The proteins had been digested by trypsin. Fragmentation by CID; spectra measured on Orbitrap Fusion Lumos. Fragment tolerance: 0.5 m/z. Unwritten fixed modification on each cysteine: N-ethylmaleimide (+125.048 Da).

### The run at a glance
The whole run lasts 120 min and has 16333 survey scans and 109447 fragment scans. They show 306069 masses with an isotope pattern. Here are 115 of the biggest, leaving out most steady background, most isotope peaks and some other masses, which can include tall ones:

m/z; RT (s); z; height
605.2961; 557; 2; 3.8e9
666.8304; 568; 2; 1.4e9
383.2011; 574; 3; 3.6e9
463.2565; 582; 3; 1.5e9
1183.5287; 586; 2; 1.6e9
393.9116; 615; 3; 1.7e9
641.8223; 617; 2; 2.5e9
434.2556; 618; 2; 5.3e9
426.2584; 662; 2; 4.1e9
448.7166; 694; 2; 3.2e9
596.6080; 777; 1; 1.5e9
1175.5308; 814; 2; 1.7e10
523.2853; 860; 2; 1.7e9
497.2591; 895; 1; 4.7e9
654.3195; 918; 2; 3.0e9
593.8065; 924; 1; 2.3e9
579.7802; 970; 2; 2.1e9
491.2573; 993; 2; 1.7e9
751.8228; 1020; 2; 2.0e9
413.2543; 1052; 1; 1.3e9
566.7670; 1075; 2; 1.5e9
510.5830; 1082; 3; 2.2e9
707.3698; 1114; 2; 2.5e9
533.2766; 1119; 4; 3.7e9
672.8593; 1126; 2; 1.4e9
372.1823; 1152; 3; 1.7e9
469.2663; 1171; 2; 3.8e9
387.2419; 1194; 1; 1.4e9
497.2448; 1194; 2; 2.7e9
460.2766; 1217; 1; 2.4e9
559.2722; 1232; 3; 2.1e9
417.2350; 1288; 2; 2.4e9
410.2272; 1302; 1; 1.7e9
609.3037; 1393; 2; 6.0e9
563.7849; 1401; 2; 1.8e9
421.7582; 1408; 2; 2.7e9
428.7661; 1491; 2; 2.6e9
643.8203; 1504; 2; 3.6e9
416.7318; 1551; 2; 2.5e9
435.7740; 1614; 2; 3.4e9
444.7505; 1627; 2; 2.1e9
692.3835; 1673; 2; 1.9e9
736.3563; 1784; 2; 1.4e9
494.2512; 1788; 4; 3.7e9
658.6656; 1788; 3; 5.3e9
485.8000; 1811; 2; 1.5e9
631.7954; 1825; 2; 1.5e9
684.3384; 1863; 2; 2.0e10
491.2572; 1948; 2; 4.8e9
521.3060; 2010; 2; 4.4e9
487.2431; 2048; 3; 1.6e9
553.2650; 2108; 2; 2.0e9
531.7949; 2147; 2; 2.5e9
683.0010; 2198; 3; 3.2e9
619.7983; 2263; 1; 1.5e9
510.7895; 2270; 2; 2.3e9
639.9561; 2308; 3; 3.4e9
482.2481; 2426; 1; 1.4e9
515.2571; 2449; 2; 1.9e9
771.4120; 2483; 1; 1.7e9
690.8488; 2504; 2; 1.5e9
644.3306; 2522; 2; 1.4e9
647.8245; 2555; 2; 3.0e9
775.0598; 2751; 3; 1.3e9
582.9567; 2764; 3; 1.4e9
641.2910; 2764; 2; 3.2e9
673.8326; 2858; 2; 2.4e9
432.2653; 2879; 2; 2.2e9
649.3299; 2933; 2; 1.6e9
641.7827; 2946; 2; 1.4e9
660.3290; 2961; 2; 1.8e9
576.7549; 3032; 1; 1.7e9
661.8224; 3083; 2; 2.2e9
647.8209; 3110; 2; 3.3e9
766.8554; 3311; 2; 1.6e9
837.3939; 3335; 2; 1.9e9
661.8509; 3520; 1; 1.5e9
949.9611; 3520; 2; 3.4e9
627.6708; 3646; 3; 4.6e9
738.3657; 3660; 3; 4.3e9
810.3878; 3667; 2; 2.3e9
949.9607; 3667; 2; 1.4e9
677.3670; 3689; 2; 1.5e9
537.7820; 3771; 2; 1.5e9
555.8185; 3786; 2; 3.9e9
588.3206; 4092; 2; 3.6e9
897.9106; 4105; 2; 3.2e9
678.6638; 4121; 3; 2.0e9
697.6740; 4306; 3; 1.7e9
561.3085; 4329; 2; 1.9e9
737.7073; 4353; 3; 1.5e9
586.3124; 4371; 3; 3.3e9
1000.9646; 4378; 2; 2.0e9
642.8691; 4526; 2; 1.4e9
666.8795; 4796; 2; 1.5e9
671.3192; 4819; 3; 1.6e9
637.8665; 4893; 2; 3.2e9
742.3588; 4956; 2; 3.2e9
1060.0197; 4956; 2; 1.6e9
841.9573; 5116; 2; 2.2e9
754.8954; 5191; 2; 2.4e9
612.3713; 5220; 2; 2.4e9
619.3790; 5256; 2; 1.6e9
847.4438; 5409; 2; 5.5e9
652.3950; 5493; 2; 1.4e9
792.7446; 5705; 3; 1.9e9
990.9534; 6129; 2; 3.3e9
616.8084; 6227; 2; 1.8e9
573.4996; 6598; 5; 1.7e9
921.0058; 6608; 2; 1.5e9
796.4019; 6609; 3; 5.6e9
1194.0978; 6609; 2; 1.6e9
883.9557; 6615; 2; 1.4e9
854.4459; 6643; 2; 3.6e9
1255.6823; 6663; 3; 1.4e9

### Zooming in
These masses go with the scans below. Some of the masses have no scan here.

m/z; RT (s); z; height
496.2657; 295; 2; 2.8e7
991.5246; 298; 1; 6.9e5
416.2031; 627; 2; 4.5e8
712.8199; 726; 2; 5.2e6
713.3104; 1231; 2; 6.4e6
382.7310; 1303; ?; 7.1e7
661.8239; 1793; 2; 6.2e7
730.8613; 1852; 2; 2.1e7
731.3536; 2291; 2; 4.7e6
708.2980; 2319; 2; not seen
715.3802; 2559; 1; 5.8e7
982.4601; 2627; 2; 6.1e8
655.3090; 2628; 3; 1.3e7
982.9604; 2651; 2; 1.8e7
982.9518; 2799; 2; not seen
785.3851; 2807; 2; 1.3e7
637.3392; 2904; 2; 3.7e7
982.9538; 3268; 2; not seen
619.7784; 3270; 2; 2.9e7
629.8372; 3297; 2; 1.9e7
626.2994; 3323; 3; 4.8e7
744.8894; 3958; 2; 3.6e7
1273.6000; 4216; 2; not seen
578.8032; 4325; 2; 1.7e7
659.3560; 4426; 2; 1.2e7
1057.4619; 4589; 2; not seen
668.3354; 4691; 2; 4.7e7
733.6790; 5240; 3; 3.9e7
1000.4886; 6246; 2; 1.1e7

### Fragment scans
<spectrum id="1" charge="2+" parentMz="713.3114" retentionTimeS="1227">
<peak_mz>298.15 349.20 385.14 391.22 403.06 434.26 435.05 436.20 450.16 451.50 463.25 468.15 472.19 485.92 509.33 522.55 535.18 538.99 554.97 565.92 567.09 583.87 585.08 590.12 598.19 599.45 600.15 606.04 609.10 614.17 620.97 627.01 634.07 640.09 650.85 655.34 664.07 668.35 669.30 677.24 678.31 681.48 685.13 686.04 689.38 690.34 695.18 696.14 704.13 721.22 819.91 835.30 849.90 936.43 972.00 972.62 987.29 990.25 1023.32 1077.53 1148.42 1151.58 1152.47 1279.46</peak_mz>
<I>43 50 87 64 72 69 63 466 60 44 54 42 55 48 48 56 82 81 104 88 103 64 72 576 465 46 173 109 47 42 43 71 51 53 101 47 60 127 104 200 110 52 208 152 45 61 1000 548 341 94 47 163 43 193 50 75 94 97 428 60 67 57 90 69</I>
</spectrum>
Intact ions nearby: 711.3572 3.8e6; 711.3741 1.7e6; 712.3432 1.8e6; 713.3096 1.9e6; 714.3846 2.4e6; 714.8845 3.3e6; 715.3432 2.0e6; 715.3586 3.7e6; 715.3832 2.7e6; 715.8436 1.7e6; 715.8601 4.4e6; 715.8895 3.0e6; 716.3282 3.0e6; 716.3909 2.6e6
Fragment ions: 349.20 (y3 +AMK) | 436.20 (y4 +S) | 535.18 (y5 +V) | 606.04 (y6 +A) | 721.22 (y7 +D) | 835.30 (y8 +N) | 936.43 (y9 +T) | 1023.32 (y10 +S) | 1152.47 (y11 +E) | 403.06 (b4) | 990.25 (b10) | 1077.53 (b11 +S) | 1148.42 (b12 +A) | 1279.46 (b13 +M) | 385.14 (b4-H2O) | 472.19 (b5-H2O) | 677.24 (a7) | 704.13 (parent-H2O++)
Candidate peptides:
* N(deam)GTESTNDAVSAMK | 98%

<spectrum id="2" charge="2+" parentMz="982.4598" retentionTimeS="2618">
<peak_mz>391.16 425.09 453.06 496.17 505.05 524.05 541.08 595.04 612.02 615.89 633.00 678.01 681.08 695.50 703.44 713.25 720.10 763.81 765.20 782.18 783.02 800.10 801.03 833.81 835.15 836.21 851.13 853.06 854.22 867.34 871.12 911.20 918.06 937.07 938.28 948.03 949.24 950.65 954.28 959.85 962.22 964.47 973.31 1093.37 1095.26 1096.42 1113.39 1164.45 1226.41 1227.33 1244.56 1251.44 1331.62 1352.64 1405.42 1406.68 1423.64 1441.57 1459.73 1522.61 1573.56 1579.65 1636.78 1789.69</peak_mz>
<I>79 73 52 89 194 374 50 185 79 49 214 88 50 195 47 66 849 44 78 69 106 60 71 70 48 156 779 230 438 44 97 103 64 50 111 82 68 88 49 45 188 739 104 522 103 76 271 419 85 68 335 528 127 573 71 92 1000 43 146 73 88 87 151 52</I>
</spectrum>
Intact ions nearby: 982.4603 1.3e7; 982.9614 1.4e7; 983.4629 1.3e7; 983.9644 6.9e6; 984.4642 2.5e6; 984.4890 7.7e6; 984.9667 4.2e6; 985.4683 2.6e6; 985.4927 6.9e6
Fragment ions: 391.16 (y3 +SER) | 505.05 (y4 +N) | 633.00 (y5 +Q) | 720.10 (y6 +S) | 851.13 (y7 +M) | 1093.37 (y9 +LE) | 1164.45 (y10 +A) | 1251.44 (y11 +S) | 1352.64 (y12 +T) | 1423.64 (y13 +A) | 1522.61 (y14 +V) | 1579.65 (y15 +G) | 1636.78 (y16 +G) | 911.20 (y18++ +NA) | 541.08 (b7) | 612.02 (b8 +A) | 713.25 (b9 +T) | 800.10 (b10 +S) | 871.12 (b11 +A) | 1113.39 (b13 +LE) | 1244.56 (b14 +M) | 1331.62 (b15 +S) | 1459.73 (b16 +Q) | 1573.56 (b17 +N) | 1789.69 (b19 +SE) | 962.22 (y8-H2O) | 1405.42 (y13-H2O) | 425.09 (b6-NH3) | 524.05 (b7-NH3) | 595.04 (b8-NH3) | 695.50 (b9-H2O) | 782.18 (b10-H2O) | 1095.26 (b13-H2O) | 1226.41 (b14-H2O) | 1441.57 (b16-H2O) | 854.22 (y17++ or b11-NH3) | 973.31 (parent-H2O++)
Candidate peptides:
* AANAGGVATSALEMSQNSER | 98%

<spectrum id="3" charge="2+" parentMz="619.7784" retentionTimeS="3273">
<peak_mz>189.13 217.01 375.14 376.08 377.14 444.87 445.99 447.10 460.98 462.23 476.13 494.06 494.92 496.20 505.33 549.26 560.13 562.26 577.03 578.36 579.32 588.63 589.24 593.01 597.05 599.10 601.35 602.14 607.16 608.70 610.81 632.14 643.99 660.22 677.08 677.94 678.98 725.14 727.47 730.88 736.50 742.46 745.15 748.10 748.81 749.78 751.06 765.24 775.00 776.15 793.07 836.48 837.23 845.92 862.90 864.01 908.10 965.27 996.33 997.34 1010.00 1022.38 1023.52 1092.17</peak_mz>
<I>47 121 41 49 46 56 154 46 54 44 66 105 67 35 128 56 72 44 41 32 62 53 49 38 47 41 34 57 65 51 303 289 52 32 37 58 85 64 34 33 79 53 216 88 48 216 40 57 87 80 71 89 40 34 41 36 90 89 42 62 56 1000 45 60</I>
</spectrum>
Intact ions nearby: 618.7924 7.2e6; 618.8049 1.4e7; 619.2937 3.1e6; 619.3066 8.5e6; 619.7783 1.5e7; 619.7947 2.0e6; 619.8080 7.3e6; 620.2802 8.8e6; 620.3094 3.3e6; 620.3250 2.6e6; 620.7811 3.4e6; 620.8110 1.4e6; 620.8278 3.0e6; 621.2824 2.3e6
Fragment ions: 375.14 (y2 +CK) | 445.99 (y3 +A) | 632.14 (y4 +W) | 745.15 (y5 +I) | 908.10 (y6 +Y) | 965.27 (y7 +G) | 1022.38 (y8 +G) | 217.01 (b2 +SE) | 494.06 (b5 +GGY) | 607.16 (b6 +I) | 793.07 (b7 +W) | 1092.17 (b9 +AC) | 476.13 (b5-H2O) | 589.24 (b6-H2O) | 775.00 (b7-H2O) | 765.24 (a7) | 610.81 (parent-H2O++) | 447.10 (y3 isotope) | 1023.52 (y8 isotope)
Candidate peptides:
* SEGGYIWACK | 99%

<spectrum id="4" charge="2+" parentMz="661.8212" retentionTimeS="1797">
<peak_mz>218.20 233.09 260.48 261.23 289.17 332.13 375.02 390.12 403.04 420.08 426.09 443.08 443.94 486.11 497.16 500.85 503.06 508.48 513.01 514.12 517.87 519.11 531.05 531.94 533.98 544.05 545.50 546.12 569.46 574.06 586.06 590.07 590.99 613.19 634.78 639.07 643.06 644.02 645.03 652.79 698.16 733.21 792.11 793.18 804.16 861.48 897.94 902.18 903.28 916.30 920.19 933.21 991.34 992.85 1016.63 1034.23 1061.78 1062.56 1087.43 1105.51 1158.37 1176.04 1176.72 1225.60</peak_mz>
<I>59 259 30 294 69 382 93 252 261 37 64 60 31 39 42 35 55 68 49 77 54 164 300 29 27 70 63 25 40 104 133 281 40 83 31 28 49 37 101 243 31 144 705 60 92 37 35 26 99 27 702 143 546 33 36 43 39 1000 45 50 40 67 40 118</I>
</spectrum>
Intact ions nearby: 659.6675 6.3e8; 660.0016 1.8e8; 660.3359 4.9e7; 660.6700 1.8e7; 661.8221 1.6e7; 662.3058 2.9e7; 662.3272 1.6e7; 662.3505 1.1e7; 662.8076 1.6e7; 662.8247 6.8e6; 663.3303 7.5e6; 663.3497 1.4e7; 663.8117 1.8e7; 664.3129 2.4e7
Fragment ions: 289.17 (y3 +AAK) | 390.12 (y4 +T) | 519.11 (y5 +E) | 590.07 (y6 +A) | 792.11 (y8 +MA) | 920.19 (y9 +Q) | 991.34 (y10 +A) | 1062.56 (y11 +A) | 1225.60 (y12 +Y) | 613.19 (y12++) | 261.23 (b2 +PY) | 332.13 (b3 +A) | 403.04 (b4 +A) | 531.05 (b5 +Q) | 733.21 (b7 +MA) | 804.16 (b8 +A) | 933.21 (b9 +E) | 1034.23 (b10 +T) | 1105.51 (b11 +A) | 643.06 (y7-H2O) | 902.18 (y9-H2O) | 903.28 (y9-NH3) | 513.01 (b5-H2O) | 514.12 (b5-NH3) | 645.03 (b6-NH3) | 916.30 (b9-NH3) | 1087.43 (b11-H2O) | 1158.37 (b12-H2O) | 233.09 (a2) | 375.02 (a4) | 503.06 (a5) | 652.79 (parent-H2O++) | 531.94 (b5 isotope) | 590.99 (y6 isotope) | 793.18 (y8 isotope)
Candidate peptides:
* PYAAQMAAETAAK | 99%

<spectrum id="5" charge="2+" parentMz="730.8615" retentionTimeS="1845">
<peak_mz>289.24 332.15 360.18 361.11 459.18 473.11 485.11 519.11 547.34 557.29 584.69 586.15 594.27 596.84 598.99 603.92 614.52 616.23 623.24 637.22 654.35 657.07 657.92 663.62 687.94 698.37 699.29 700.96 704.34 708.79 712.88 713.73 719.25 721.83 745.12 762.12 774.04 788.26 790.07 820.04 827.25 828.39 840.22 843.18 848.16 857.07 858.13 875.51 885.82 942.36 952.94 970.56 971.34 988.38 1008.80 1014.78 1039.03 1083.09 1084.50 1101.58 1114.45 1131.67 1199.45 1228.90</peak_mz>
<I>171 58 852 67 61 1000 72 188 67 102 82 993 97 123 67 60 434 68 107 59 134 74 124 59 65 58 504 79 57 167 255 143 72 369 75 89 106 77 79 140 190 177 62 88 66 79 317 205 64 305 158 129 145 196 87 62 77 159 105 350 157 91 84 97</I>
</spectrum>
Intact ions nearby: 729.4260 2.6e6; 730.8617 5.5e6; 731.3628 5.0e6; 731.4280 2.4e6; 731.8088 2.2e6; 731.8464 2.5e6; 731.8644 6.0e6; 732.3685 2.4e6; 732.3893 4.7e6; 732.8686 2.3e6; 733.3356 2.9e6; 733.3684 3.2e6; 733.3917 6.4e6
Fragment ions: 289.24 (y2 +NR) | 360.18 (y3 +A) | 473.11 (y4 +I) | 586.15 (y5 +I) | 699.29 (y6 +I) | 942.36 (y8 +NE) | 1114.45 (y10 +GD) | 614.52 (y11++ +N) | 519.11 (b5) | 762.12 (b7 +NE) | 875.51 (b8 +I) | 988.38 (b9 +I) | 1101.58 (b10 +I) | 616.23 (b6-NH3) | 745.12 (b7-NH3) | 971.34 (b9-NH3) | 1084.50 (b10-NH3) | 721.83 (parent-H2O++) | 361.11 (y3 isotope)
Candidate peptides:
* MTNGDNEIIIANR | 99%

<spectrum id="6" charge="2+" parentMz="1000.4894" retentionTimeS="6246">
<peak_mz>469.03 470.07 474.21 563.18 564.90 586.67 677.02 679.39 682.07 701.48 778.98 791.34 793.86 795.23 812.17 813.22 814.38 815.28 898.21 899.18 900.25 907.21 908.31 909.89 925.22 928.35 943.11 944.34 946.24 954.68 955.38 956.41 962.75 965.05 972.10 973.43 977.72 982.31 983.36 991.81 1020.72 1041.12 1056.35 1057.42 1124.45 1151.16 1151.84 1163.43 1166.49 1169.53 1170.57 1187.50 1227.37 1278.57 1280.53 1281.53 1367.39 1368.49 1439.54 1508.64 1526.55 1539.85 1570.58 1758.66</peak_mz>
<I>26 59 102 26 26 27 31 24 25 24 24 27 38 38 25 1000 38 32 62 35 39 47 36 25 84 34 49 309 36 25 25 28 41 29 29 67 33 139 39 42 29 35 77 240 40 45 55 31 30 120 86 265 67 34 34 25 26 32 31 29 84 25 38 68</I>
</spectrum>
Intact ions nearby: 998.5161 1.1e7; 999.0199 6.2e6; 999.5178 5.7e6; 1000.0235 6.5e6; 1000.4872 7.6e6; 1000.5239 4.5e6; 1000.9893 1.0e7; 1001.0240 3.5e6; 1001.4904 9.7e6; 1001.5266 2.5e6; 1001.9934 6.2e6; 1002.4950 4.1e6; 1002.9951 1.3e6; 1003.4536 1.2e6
Fragment ions: 474.21 (y4) | 813.22 (y7 +PEL) | 944.34 (y8 +M) | 1057.42 (y9 +L) | 1570.58 (y13) | 1758.66 (y15 +ST) | 1056.35 (b9) | 1187.50 (b10 +M) | 1526.55 (b13 +PEL) | 795.23 (y7-H2O) | 812.17 (b7-H2O) | 925.22 (b8-H2O) | 1169.53 (b10-H2O) | 1508.64 (b13-H2O) | 814.38 (y7 isotope)
Candidate peptides:
* LQSTCDGILMPELPTEK | 99%

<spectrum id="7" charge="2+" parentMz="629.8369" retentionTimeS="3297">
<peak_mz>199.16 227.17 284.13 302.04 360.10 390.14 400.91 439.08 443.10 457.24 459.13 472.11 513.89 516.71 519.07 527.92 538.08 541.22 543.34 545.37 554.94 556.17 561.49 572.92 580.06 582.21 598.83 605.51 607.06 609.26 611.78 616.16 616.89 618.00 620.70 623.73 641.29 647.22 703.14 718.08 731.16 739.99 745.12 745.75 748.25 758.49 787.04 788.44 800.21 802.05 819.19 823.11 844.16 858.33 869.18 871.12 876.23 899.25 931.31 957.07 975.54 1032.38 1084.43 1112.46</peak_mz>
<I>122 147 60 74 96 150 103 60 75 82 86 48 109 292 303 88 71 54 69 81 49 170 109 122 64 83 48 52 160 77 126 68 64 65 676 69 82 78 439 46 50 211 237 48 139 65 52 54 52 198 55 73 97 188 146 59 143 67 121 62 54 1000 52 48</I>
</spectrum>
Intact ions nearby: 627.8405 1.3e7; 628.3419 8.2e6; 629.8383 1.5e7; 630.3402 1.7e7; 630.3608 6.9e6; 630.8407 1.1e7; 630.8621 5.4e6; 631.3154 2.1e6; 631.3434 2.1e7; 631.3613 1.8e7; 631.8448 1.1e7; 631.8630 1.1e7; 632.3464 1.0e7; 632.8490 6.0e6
Fragment ions: 616.16 (y5) | 703.14 (y6 +S) | 802.05 (y7 +V) | 931.31 (y8 +E) | 1032.38 (y9 +T) | 516.71 (y9++) | 227.17 (b2 +LI) | 457.24 (b4 +TE) | 556.17 (b5 +V) | 871.12 (b7 +SC) | 1112.46 (b10 +AVA) | 439.08 (b4-H2O) | 538.08 (b5-H2O) | 199.16 (a2) | 1084.43 (a10) | 620.70 (parent-H2O++)
Candidate peptides:
* LITEVSCAVAK | 95%

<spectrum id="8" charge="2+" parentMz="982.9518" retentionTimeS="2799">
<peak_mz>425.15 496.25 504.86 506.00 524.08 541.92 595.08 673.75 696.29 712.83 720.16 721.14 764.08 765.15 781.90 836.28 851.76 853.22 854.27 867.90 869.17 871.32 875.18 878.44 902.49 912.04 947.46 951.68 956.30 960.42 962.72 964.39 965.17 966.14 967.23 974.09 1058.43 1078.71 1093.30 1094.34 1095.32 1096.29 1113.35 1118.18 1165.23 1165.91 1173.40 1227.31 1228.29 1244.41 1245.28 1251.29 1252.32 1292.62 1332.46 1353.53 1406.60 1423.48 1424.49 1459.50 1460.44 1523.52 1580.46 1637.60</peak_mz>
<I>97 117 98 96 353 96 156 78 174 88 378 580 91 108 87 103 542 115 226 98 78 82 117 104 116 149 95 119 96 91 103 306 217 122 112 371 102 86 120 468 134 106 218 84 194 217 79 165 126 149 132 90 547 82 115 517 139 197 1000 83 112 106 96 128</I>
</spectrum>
Compared with scan 2, the neutral mass is about 0.98 Da heavier. Shared peaks include scan 2's b11, b13, b14 and b16.
Fragment ions: 721.14 (y6) | 1094.34 (y9 +LEM) | 1165.23 (y10 +A) | 1252.32 (y11 +S) | 1353.53 (y12 +T) | 1424.49 (y13 +A) | 712.83 (y13++) | 1523.52 (y14 +V) | 1580.46 (y15 +G) | 1637.60 (y16 +G) | 912.04 (y18++ +NA) | 947.46 (y19++ +A) | 871.32 (b11) | 1113.35 (b13 +LE) | 1244.41 (b14 +M) | 1459.50 (b16 +SQ) | 524.08 (b7-NH3) | 595.08 (b8-NH3) | 853.22 (b11-H2O) | 854.27 (b11-NH3) | 974.09 (parent-H2O++) | 1095.32 (y9 isotope) | 1245.28 (b14 isotope)
Candidate peptides:
* AANAGGVATSALEMSQN(deam)SER | 75%
* AANAGGVATSALEMSQ(deam)NSER | 20%
Same sequence; the site is what is uncertain.

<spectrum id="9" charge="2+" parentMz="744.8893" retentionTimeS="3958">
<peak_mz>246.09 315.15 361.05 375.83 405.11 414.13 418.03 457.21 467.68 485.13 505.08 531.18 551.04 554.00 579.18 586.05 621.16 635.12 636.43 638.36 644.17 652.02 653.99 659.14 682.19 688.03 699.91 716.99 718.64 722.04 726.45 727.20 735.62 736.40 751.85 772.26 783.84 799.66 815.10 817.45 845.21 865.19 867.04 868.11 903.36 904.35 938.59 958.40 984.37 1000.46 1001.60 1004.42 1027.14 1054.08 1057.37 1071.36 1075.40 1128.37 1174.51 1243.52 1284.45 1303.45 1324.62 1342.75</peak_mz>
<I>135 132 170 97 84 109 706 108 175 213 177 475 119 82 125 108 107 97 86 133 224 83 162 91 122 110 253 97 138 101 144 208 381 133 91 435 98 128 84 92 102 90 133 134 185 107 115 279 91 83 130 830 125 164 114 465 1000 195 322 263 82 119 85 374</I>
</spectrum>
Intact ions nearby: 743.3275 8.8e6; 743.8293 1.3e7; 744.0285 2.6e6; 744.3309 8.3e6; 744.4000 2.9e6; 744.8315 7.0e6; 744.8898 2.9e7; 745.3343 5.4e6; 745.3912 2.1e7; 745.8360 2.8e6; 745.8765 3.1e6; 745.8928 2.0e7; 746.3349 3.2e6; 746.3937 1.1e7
Fragment ions: 246.09 (y2 +VK) | 361.05 (y3 +D) | 418.03 (y4 +G) | 531.18 (y5 +I) | 644.17 (y6 +I) | 772.26 (y7 +Q) | 903.36 (y8 +M) | 1004.42 (y9 +T) | 1075.40 (y10 +A) | 1174.51 (y11 +V) | 1303.45 (y12 +E) | 315.15 (b3 +ANE) | 414.13 (b4 +V) | 485.13 (b5 +A) | 586.05 (b6 +T) | 845.21 (b8 +MQ) | 958.40 (b9 +I) | 1071.36 (b10 +I) | 1128.37 (b11 +G) | 1243.52 (b12 +D) | 1342.75 (b13 +V) | 1324.62 (b13-H2O) | 457.21 (a5) | 735.62 (parent-H2O++) | 904.35 (y8 isotope)
Candidate peptides:
* ANEVATMQIIGDVK | 99%

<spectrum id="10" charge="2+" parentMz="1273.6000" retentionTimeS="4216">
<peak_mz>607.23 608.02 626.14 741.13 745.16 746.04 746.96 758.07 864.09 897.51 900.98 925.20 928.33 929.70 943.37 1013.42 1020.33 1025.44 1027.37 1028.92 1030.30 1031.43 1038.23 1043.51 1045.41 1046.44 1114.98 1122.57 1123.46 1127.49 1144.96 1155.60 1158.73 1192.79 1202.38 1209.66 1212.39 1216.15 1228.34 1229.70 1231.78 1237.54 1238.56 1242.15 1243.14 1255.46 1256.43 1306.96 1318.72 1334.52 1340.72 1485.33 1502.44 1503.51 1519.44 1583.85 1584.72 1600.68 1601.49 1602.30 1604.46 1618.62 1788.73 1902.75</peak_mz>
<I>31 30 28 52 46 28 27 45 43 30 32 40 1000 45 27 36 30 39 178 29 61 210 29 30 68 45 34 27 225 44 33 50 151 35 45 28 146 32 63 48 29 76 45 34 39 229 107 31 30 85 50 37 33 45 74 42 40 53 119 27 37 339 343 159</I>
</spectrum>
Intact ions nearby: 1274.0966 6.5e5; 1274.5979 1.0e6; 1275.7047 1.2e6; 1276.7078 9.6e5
Fragment ions: 928.33 (y8) | 1027.37 (y9 +V) | 1155.60 (y10 +Q) | 1212.39 (y11 +G) | 1503.51 (y13 +YQ) | 1788.73 (y16 +PST) | 1902.75 (y17 +N) | 1123.46 (y20++ +PVF) | 1158.73 (y21++ +A) | 1216.15 (y22++ +N) | 1043.51 (b10) | 1334.52 (b12 +YQ) | 1519.44 (b14 +GQ) | 1618.62 (b15 +V) | 626.14 (b6-H2O) | 741.13 (b7-NH3) | 925.20 (b9-NH3) | 1502.44 (b14-NH3) | 1600.68 (b15-H2O) | 1601.49 (b15-NH3) | 1602.30 (b15-NH3 isotope)
Candidate peptides:
* DNAPVFNPSTYQGQVPENEVNAR | 99%

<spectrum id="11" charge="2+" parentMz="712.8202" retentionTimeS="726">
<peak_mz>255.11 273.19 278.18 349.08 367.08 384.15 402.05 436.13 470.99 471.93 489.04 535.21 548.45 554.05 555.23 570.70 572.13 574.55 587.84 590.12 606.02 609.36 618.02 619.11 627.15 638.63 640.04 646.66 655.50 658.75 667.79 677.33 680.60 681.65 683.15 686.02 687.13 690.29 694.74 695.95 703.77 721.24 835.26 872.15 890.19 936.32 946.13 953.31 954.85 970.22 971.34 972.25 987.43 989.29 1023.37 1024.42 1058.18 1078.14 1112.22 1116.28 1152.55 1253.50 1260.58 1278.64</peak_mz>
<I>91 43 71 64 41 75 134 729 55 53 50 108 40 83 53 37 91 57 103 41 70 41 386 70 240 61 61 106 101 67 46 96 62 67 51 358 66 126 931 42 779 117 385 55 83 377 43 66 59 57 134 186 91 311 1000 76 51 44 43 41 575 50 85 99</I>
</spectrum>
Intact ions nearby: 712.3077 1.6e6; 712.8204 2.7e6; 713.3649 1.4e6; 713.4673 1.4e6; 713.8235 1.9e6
Relative to scan 1, the neutral mass is about 0.98 Da lighter. Recurring here: that scan's y3, y4, y5, y7, y8, y9, y10 and y11.
Fragment ions: 278.18 (y2 +MK) | 349.08 (y3 +A) | 436.13 (y4 +S) | 535.21 (y5 +V) | 721.24 (y7 +DA) | 835.26 (y8 +N) | 936.32 (y9 +T) | 1023.37 (y10 +S) | 1152.55 (y11 +E) | 1253.50 (y12 +T) | 627.15 (y12++) | 402.05 (b4) | 489.04 (b5 +S) | 590.12 (b6 +T) | 890.19 (b9 +NDA) | 989.29 (b10 +V) | 646.66 (y13-H2O++) | 255.11 (b3-H2O) | 384.15 (b4-H2O) | 470.99 (b5-H2O) | 572.13 (b6-H2O) | 872.15 (b9-H2O) | 971.34 (b10-H2O) | 972.25 (b10-NH3) | 703.77 (parent-H2O++) | 1024.42 (y10 isotope)
Candidate peptides:
* NGTESTNDAVSAMK | 99%

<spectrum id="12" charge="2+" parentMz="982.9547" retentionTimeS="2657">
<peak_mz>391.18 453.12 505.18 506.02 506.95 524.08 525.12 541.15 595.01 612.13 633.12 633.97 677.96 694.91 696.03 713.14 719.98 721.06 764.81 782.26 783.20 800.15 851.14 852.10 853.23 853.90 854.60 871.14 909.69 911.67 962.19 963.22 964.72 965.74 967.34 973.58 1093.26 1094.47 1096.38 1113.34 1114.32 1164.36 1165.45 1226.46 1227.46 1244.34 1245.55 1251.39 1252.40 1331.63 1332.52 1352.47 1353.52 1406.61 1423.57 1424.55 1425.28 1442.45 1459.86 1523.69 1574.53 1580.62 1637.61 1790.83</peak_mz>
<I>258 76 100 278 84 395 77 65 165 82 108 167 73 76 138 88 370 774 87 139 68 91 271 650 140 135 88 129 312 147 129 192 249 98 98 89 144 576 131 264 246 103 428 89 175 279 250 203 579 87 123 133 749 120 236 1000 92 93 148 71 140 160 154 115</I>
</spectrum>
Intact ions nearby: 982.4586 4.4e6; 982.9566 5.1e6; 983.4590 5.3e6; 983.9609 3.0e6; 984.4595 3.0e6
Relative to scan 2, the neutral mass is about 0.99 Da heavier. Shared peaks include that scan's b8, b9, b10, b11, b13, b14, b15 and y3.
Fragment ions: 391.18 (y3 +SER) | 506.02 (y4 +N(deam)) | 633.97 (y5 +Q) | 721.06 (y6 +S) | 852.10 (y7 +M) | 1094.47 (y9 +LE) | 1165.45 (y10 +A) | 1252.40 (y11 +S) | 1353.52 (y12 +T) | 1424.55 (y13 +A) | 1523.69 (y14 +V) | 1580.62 (y15 +G) | 1637.61 (y16 +G) | 541.15 (b7) | 612.13 (b8 +A) | 713.14 (b9 +T) | 800.15 (b10 +S) | 871.14 (b11 +A) | 1113.34 (b13 +LE) | 1244.34 (b14 +M) | 1331.63 (b15 +S) | 1574.53 (b17 +QN(deam)) | 1790.83 (b19 +SE) | 963.22 (y8-H2O) | 524.08 (b7-NH3) | 595.01 (b8-NH3) | 694.91 (b9-H2O) | 696.03 (b9-NH3) | 782.26 (b10-H2O) | 967.34 (b12-NH3) | 1096.38 (b13-NH3) | 1226.46 (b14-H2O) | 1227.46 (b14-NH3) | 1442.45 (b16-NH3) | 506.95 (y4 isotope) | 525.12 (b7-NH3 isotope)
Candidate peptides:
* AANAGGVATSALEMSQN(deam)SER | 80%
* AANAGGVATSALEMSQ(deam)NSER | 15%
Same sequence; the site is what is uncertain.

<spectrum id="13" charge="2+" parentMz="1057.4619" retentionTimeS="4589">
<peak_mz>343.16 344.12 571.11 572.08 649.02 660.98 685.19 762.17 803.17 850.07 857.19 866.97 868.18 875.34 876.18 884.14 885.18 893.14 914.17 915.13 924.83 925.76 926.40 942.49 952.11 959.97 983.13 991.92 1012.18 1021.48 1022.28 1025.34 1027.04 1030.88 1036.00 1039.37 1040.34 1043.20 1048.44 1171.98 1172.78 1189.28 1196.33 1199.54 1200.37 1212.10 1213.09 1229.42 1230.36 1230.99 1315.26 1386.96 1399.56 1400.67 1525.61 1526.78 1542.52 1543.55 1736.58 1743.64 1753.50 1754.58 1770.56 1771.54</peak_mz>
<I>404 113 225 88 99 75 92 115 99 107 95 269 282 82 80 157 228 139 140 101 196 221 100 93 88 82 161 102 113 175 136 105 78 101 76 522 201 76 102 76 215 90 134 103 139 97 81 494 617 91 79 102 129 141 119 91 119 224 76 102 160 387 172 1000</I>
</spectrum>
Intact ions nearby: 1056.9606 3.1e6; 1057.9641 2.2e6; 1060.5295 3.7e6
Fragment ions: 571.11 (y5) | 685.19 (y6 +N) | 914.17 (y8 +DN) | 1043.20 (y9 +E) | 1229.42 (y11 +GE) | 1399.56 (y13 +GI) | 1743.64 (y16 +DNN(deam)) | 885.18 (b8) | 942.49 (b9 +G) | 1200.37 (b11 +EE) | 1315.26 (b12 +D) | 1543.55 (b14 +NN) | 1771.54 (b16 +PM) | 1025.34 (y9-H2O) | 868.18 (b8-NH3) | 1525.61 (b14-H2O) | 1753.50 (b16-H2O) | 1754.58 (b16-NH3) | 857.19 (a8) | 343.16 (y3 or a3) | 1048.44 (parent-H2O++) | 915.13 (y8 isotope) | 1400.67 (y13 isotope) | 1526.78 (b14-H2O isotope)
Candidate peptides:
* EIQDNN(deam)GIGEEDNNPMPNI | 70%
* EIQDN(deam)NGIGEEDNNPMPNI | 15%

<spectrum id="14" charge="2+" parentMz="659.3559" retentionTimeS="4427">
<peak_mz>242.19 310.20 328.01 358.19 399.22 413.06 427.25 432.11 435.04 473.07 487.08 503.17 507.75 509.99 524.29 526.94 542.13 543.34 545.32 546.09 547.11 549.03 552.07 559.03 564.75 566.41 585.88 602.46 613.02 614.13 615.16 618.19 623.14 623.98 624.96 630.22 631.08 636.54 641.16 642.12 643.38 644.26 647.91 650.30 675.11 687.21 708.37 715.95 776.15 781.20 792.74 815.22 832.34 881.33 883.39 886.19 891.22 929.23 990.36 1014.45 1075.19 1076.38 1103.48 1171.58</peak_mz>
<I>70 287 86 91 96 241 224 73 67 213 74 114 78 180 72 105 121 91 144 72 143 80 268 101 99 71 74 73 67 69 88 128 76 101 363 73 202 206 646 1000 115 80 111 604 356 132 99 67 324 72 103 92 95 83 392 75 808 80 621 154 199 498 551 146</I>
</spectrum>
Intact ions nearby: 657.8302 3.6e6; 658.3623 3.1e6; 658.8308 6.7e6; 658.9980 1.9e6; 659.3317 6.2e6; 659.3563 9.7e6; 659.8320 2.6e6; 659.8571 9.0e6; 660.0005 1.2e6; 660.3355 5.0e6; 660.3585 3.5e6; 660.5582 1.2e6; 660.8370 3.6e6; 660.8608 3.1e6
Fragment ions: 432.11 (y3 +WVK) | 547.11 (y4 +D) | 618.19 (y5 +A) | 675.11 (y6 +G) | 776.15 (y7 +T) | 891.22 (y8 +D) | 990.36 (y9 +V) | 1103.48 (y10 +I) | 552.07 (y10++) | 328.01 (b3 +LTI) | 427.25 (b4 +V) | 542.13 (b5 +D) | 643.38 (b6 +T) | 886.19 (b9 +GAD) | 1171.58 (b11 +WV) | 310.20 (b3-H2O) | 524.29 (b5-H2O) | 399.22 (a4) | 650.30 (parent-H2O++)
Candidate peptides:
* LTIVDTGADWVK | 99%

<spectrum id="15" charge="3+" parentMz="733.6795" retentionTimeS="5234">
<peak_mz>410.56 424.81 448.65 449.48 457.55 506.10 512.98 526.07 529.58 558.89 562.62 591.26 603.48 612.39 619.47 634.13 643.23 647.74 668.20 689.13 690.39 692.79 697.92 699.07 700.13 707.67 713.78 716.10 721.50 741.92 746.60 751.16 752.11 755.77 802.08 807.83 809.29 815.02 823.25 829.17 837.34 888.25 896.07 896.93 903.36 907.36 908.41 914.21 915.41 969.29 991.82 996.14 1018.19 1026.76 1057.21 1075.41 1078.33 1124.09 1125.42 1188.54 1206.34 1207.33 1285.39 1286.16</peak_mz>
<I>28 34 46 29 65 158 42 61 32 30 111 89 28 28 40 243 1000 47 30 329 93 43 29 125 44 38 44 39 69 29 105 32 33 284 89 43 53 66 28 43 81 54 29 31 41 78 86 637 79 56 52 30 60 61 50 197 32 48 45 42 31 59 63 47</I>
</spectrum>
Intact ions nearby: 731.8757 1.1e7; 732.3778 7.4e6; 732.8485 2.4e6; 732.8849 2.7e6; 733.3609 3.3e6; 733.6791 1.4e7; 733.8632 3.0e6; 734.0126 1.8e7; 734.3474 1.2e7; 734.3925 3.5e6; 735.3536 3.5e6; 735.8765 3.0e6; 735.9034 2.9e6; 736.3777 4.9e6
Fragment ions: 526.07 (y4) | 689.13 (y5 +Y) | 802.08 (y6 +L) | 903.36 (y7 +T) | 1075.41 (y9 +GD) | 1285.39 (y11 +PL) | 643.23 (y11++) | 692.79 (y12++ +V) | 823.25 (y14++ +FN) | 991.82 (y17++ +EAH) | 914.21 (b8) | 506.10 (b9++ +P) | 562.62 (b10++ +L) | 591.26 (b11++ +G) | 699.07 (b13++ +DT) | 755.77 (b14++ +L) | 837.34 (b15++ +Y) | 969.29 (b17++ +TY) | 1026.76 (b18++ +D) | 634.13 (y11-H2O++) | 690.39 (b13-H2O++) | 746.60 (b14-H2O++) | 915.41 (b8 isotope)
Candidate peptides:
* DTEAHFNVPLGDTLYTYDK | 99%

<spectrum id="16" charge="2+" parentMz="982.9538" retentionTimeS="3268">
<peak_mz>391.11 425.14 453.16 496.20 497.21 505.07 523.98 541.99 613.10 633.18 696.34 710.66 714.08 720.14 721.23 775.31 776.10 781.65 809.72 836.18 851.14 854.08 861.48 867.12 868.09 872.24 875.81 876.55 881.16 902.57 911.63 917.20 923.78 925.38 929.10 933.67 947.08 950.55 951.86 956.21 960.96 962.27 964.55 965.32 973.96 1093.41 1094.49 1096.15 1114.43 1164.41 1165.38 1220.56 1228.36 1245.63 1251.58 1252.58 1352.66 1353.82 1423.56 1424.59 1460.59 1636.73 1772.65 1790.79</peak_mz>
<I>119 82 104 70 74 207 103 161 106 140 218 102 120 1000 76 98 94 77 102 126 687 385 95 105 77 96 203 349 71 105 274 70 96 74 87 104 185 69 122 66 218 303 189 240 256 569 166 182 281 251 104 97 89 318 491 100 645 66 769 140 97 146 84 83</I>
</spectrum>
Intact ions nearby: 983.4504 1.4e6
Relative to scan 2, the neutral mass is about 0.99 Da heavier. Recurring here: scan 2's y6, y7, y9, y10, y11, y12, y13 and y16.
Fragment ions: 391.11 (y3 +SER) | 505.07 (y4 +N) | 633.18 (y5 +Q) | 720.14 (y6 +S) | 851.14 (y7 +M) | 1093.41 (y9 +LE) | 1164.41 (y10 +A) | 1251.58 (y11 +S) | 1352.66 (y12 +T) | 1423.56 (y13 +A) | 1636.73 (y16 +GGV) | 541.99 (b7) | 613.10 (b8 +A) | 714.08 (b9 +T) | 872.24 (b11 +SA) | 1114.43 (b13 +LE) | 1245.63 (b14 +M) | 1460.59 (b16 +SQ) | 1790.79 (b19 +NSE) | 962.27 (y8-H2O) | 425.14 (b6-H2O) | 523.98 (b7-H2O) | 696.34 (b9-H2O) | 1228.36 (b14-NH3) | 1772.65 (b19-H2O) | 973.96 (parent-H2O++) | 721.23 (y6 isotope) | 1094.49 (y9 isotope) | 1165.38 (y10 isotope) | 1252.58 (y11 isotope) | 1353.82 (y12 isotope) | 1424.59 (y13 isotope)
Candidate peptides:
* AAN(deam)AGGVATSALEMSQNSER | 85%

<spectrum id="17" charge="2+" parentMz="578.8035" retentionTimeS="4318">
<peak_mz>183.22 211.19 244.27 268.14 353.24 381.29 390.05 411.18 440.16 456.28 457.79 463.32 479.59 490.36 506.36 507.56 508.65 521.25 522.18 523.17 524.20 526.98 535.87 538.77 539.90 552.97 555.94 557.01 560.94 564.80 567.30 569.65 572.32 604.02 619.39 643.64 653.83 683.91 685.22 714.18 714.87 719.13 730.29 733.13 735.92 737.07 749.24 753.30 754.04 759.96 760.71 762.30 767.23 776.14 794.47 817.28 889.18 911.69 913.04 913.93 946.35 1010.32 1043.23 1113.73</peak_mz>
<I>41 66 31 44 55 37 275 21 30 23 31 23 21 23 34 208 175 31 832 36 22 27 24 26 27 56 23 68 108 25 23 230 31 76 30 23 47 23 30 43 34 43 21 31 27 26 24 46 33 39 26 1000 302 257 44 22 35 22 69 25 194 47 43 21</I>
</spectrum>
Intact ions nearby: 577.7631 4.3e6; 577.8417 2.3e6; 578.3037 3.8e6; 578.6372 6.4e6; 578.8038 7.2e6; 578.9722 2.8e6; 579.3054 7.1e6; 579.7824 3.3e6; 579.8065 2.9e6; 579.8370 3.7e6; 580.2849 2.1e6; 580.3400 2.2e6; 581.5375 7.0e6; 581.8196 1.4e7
Fragment ions: 390.05 (y3 +WGK) | 604.02 (y5 +VD) | 719.13 (y6 +D) | 776.14 (y7 +G) | 889.18 (y8 +L) | 946.35 (y9 +G) | 1043.23 (y10 +P) | 522.18 (y10++) | 268.14 (b3 +LPG) | 767.23 (b8) | 1010.32 (b10 +WG) | 749.24 (b8-H2O) | 353.24 (a4) | 569.65 (parent-H2O++)
Candidate peptides:
* LPGLGDVDWGK | 99%

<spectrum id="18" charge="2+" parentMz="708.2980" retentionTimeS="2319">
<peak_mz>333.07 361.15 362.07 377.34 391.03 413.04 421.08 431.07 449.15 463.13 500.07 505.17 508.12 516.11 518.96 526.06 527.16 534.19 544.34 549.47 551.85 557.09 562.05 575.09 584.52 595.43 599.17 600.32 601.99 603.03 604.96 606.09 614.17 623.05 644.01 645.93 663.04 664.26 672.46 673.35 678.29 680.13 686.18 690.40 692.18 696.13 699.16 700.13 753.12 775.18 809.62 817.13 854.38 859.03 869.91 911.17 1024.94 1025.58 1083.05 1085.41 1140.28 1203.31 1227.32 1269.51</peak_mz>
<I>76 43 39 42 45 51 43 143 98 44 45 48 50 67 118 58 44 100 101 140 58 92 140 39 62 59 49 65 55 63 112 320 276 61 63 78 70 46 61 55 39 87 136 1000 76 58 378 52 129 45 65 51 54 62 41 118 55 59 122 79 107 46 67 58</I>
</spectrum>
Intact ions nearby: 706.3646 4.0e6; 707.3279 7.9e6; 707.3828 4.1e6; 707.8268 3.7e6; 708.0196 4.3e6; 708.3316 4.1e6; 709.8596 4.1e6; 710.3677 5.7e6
Fragment ions: 333.07 (y3 +GEK) | 518.96 (y4 +W) | 606.09 (y5 +S) | 753.12 (y6 +F) | 911.17 (y8 +GT) | 1227.32 (y11 +SDN) | 614.17 (y11++) | 680.13 (y12++ +M) | 391.03 (b4) | 562.05 (b6 +NG) | 663.04 (b7 +T) | 645.93 (b7-NH3) | 1140.28 (y10 or b11) | 699.16 (parent-H2O++)
Candidate peptides:
* GMSDNGTFSWGEK | 99%

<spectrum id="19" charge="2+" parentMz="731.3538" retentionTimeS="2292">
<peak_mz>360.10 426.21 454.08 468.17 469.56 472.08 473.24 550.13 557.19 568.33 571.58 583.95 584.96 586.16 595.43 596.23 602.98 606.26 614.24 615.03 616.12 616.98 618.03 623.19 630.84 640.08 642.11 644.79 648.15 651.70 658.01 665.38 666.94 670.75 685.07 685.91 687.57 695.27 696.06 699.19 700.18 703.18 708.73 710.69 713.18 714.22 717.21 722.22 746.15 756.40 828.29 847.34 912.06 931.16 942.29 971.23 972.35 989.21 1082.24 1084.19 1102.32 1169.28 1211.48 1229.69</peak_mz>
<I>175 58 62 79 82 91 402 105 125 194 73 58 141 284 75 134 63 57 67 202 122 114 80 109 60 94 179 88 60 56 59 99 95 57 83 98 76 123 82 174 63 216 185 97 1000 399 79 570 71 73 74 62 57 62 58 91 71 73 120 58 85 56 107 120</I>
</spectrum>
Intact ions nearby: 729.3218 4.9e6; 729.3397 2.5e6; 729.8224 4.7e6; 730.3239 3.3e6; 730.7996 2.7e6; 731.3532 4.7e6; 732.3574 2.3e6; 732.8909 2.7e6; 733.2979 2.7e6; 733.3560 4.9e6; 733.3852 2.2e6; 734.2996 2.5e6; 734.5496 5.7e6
Relative to scan 5, the neutral mass is about 0.98 Da heavier. The peaks in common include scan 5's y3, y4, y5 and y6.
Fragment ions: 360.10 (y3 +ANR) | 473.24 (y4 +I) | 586.16 (y5 +I) | 699.19 (y6 +I) | 828.29 (y7 +E) | 1229.69 (y11) | 989.21 (b9) | 1102.32 (b10 +I) | 568.33 (y5-H2O) | 1211.48 (y11-H2O) | 746.15 (b7-NH3) | 971.23 (b9-H2O) | 722.22 (parent-H2O++) | 700.18 (y6 isotope)
Candidate peptides:
* MTN(deam)GDNEIIIANR | 95%

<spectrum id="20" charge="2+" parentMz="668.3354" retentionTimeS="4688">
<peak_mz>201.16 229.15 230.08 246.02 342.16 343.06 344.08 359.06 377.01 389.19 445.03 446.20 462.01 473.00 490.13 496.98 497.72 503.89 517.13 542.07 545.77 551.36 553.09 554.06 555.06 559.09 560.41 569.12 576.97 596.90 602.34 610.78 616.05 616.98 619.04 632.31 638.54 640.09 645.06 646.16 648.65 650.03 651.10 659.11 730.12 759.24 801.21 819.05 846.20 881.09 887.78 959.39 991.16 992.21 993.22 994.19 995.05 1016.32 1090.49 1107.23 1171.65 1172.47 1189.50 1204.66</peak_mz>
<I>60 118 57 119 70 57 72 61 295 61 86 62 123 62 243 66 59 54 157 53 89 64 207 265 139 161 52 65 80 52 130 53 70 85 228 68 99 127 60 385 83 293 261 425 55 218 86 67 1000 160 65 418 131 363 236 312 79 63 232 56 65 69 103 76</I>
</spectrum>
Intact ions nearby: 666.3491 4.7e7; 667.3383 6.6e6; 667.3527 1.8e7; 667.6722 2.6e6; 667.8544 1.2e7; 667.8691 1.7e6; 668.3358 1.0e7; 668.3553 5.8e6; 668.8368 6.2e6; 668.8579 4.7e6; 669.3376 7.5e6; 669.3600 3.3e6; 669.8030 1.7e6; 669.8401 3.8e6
Fragment ions: 389.19 (y3 +ELK) | 517.13 (y4 +Q) | 646.16 (y5 +E) | 759.24 (y6 +I) | 846.20 (y7 +S) | 959.39 (y8 +L) | 1090.49 (y9 +M) | 545.77 (y9++) | 1204.66 (y10 +N) | 246.02 (b2 +MN) | 377.01 (b3 +M) | 490.13 (b4 +L) | 576.97 (b5 +S) | 819.05 (b7 +IE) | 1189.50 (b10 +QEL) | 359.06 (b3-H2O) | 473.00 (b4-NH3) | 559.09 (b5-H2O) | 801.21 (b7-H2O) | 1172.47 (b10-NH3) | 462.01 (a4) | 659.11 (parent-H2O++)
Candidate peptides:
* MNMLSIEQELK | 99%

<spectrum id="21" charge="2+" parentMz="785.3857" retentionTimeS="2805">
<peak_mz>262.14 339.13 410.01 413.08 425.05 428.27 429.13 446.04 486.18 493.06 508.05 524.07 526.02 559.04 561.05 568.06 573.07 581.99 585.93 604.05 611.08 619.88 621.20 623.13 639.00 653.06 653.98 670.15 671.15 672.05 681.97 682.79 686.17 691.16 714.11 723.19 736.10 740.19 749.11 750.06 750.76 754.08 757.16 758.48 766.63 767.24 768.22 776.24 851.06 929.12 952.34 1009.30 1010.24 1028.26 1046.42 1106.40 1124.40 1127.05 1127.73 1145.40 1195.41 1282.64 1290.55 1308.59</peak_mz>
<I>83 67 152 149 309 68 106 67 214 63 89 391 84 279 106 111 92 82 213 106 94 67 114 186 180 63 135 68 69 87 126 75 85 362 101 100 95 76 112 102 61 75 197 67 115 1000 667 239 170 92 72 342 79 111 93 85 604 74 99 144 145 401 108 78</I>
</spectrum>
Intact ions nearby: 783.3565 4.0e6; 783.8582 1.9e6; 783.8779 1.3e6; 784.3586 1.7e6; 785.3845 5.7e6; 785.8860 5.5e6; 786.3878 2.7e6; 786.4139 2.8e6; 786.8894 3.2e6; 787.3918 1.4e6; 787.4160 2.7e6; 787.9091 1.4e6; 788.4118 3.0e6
Fragment ions: 262.14 (y2 +DK) | 425.05 (y3 +Y) | 524.07 (y4 +V) | 623.13 (y5 +V) | 736.10 (y6 +I) | 851.06 (y7 +D) | 952.34 (y8 +T) | 1009.30 (y9 +G) | 1124.40 (y10 +D) | 1195.41 (y11 +A) | 1282.64 (y12 +S) | 691.16 (y13++ +V) | 446.04 (b5) | 561.05 (b6 +D) | 1046.42 (b11) | 1145.40 (b12 +V) | 1308.59 (b13 +Y) | 1106.40 (y10-H2O) | 428.27 (b5-H2O) | 929.12 (b10-H2O) | 1028.26 (b11-H2O) | 1290.55 (b13-H2O) | 776.24 (parent-H2O++) | 1010.24 (y9 isotope)
Candidate peptides:
* TSVSADGTDIVVYDK | 99%

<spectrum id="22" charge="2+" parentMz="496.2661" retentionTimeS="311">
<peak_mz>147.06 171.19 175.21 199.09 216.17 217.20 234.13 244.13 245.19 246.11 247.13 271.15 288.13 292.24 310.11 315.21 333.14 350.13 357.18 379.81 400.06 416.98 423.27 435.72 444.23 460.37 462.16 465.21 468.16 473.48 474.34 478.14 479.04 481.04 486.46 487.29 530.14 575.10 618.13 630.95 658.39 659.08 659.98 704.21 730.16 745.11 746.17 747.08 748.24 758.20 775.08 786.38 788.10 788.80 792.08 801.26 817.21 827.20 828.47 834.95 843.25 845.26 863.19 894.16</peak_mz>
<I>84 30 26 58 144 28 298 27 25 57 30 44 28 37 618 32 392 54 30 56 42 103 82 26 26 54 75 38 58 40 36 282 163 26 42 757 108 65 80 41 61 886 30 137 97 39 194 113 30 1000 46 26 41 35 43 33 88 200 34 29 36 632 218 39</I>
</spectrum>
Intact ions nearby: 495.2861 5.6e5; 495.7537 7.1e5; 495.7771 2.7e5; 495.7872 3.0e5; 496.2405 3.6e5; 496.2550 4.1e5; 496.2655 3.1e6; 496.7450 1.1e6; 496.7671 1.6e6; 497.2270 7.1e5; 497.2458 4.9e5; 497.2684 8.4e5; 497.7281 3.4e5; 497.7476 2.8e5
Fragment ions: 147.06 (y1 +K) | 234.13 (y2 +S) | 333.14 (y3 +V) | 462.16 (y4 +E) | 575.10 (y5 +I) | 704.21 (y6 +E) | 416.98 (b3 +MRE) | 530.14 (b4 +I) | 659.08 (b5 +E) | 758.20 (b6 +V) | 845.26 (b7 +S) | 423.27 (b7++) | 444.23 (y4-H2O) | 843.25 (y7-NH3) | 400.06 (b3-NH3) | 827.20 (b7-H2O) | 730.16 (a6) | 817.21 (a7) | 487.29 (parent-H2O++) | 659.98 (b5 isotope)
Candidate peptides:
* MREIEVSK | 95%

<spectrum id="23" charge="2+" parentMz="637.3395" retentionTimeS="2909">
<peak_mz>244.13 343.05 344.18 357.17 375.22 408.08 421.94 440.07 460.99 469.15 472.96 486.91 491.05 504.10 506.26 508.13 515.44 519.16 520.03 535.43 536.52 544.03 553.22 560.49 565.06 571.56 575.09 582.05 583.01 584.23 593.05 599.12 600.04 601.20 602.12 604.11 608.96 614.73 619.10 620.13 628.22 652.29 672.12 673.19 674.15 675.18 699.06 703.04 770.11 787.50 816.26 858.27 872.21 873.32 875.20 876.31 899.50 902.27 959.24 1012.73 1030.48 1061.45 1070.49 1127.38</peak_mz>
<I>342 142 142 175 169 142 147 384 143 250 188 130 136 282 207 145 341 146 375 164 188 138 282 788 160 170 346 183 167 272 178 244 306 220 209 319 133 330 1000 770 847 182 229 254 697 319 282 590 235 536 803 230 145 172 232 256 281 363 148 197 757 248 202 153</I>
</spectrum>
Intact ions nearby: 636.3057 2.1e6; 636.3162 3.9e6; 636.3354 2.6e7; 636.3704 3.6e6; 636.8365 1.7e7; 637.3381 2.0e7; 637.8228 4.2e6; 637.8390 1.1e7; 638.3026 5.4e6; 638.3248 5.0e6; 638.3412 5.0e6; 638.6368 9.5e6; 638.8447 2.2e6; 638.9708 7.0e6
Fragment ions: 375.22 (y3 +TVR) | 504.10 (y4 +E) | 575.09 (y5 +A) | 674.15 (y6 +V) | 787.50 (y7 +I) | 858.27 (y8 +A) | 959.24 (y9 +T) | 1030.48 (y10 +A) | 244.13 (b2 +DQ) | 486.91 (b5 +ATA) | 600.04 (b6 +I) | 699.06 (b7 +V) | 770.11 (b8 +A) | 469.15 (b5-H2O) | 582.05 (b6-H2O) | 628.22 (parent-H2O++) | 675.18 (y6 isotope)
Candidate peptides:
* DQATAIVAETVR | 99%

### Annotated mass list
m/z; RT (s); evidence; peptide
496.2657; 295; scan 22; MREIEVSK
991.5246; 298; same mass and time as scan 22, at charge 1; MREIEVSK
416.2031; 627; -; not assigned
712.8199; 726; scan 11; NGTESTNDAVSAMK
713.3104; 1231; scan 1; N(deam)GTESTNDAVSAMK
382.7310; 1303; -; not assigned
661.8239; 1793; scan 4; PYAAQMAAETAAK
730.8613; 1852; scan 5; MTNGDNEIIIANR
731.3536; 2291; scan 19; MTN(deam)GDNEIIIANR
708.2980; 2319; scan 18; GMSDNGTFSWGEK
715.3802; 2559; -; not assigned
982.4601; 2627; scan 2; AANAGGVATSALEMSQNSER
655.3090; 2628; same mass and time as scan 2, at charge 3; AANAGGVATSALEMSQNSER
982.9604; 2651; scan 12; AANAGGVATSALEMSQN(deam)SER (site uncertain)
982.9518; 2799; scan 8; AANAGGVATSALEMSQN(deam)SER (site uncertain)
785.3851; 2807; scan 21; TSVSADGTDIVVYDK
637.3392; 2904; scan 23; DQATAIVAETVR
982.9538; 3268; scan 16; AAN(deam)AGGVATSALEMSQNSER
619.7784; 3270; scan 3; SEGGYIWACK
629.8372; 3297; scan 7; LITEVSCAVAK
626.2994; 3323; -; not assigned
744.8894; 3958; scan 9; ANEVATMQIIGDVK
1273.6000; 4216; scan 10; DNAPVFNPSTYQGQVPENEVNAR
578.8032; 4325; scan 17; LPGLGDVDWGK
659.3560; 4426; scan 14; LTIVDTGADWVK
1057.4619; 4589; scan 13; EIQDNN(deam)GIGEEDNNPMPNI (uncertain)
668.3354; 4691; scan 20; MNMLSIEQELK
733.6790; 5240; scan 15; DTEAHFNVPLGDTLYTYDK
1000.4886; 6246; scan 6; LQSTCDGILMPELPTEK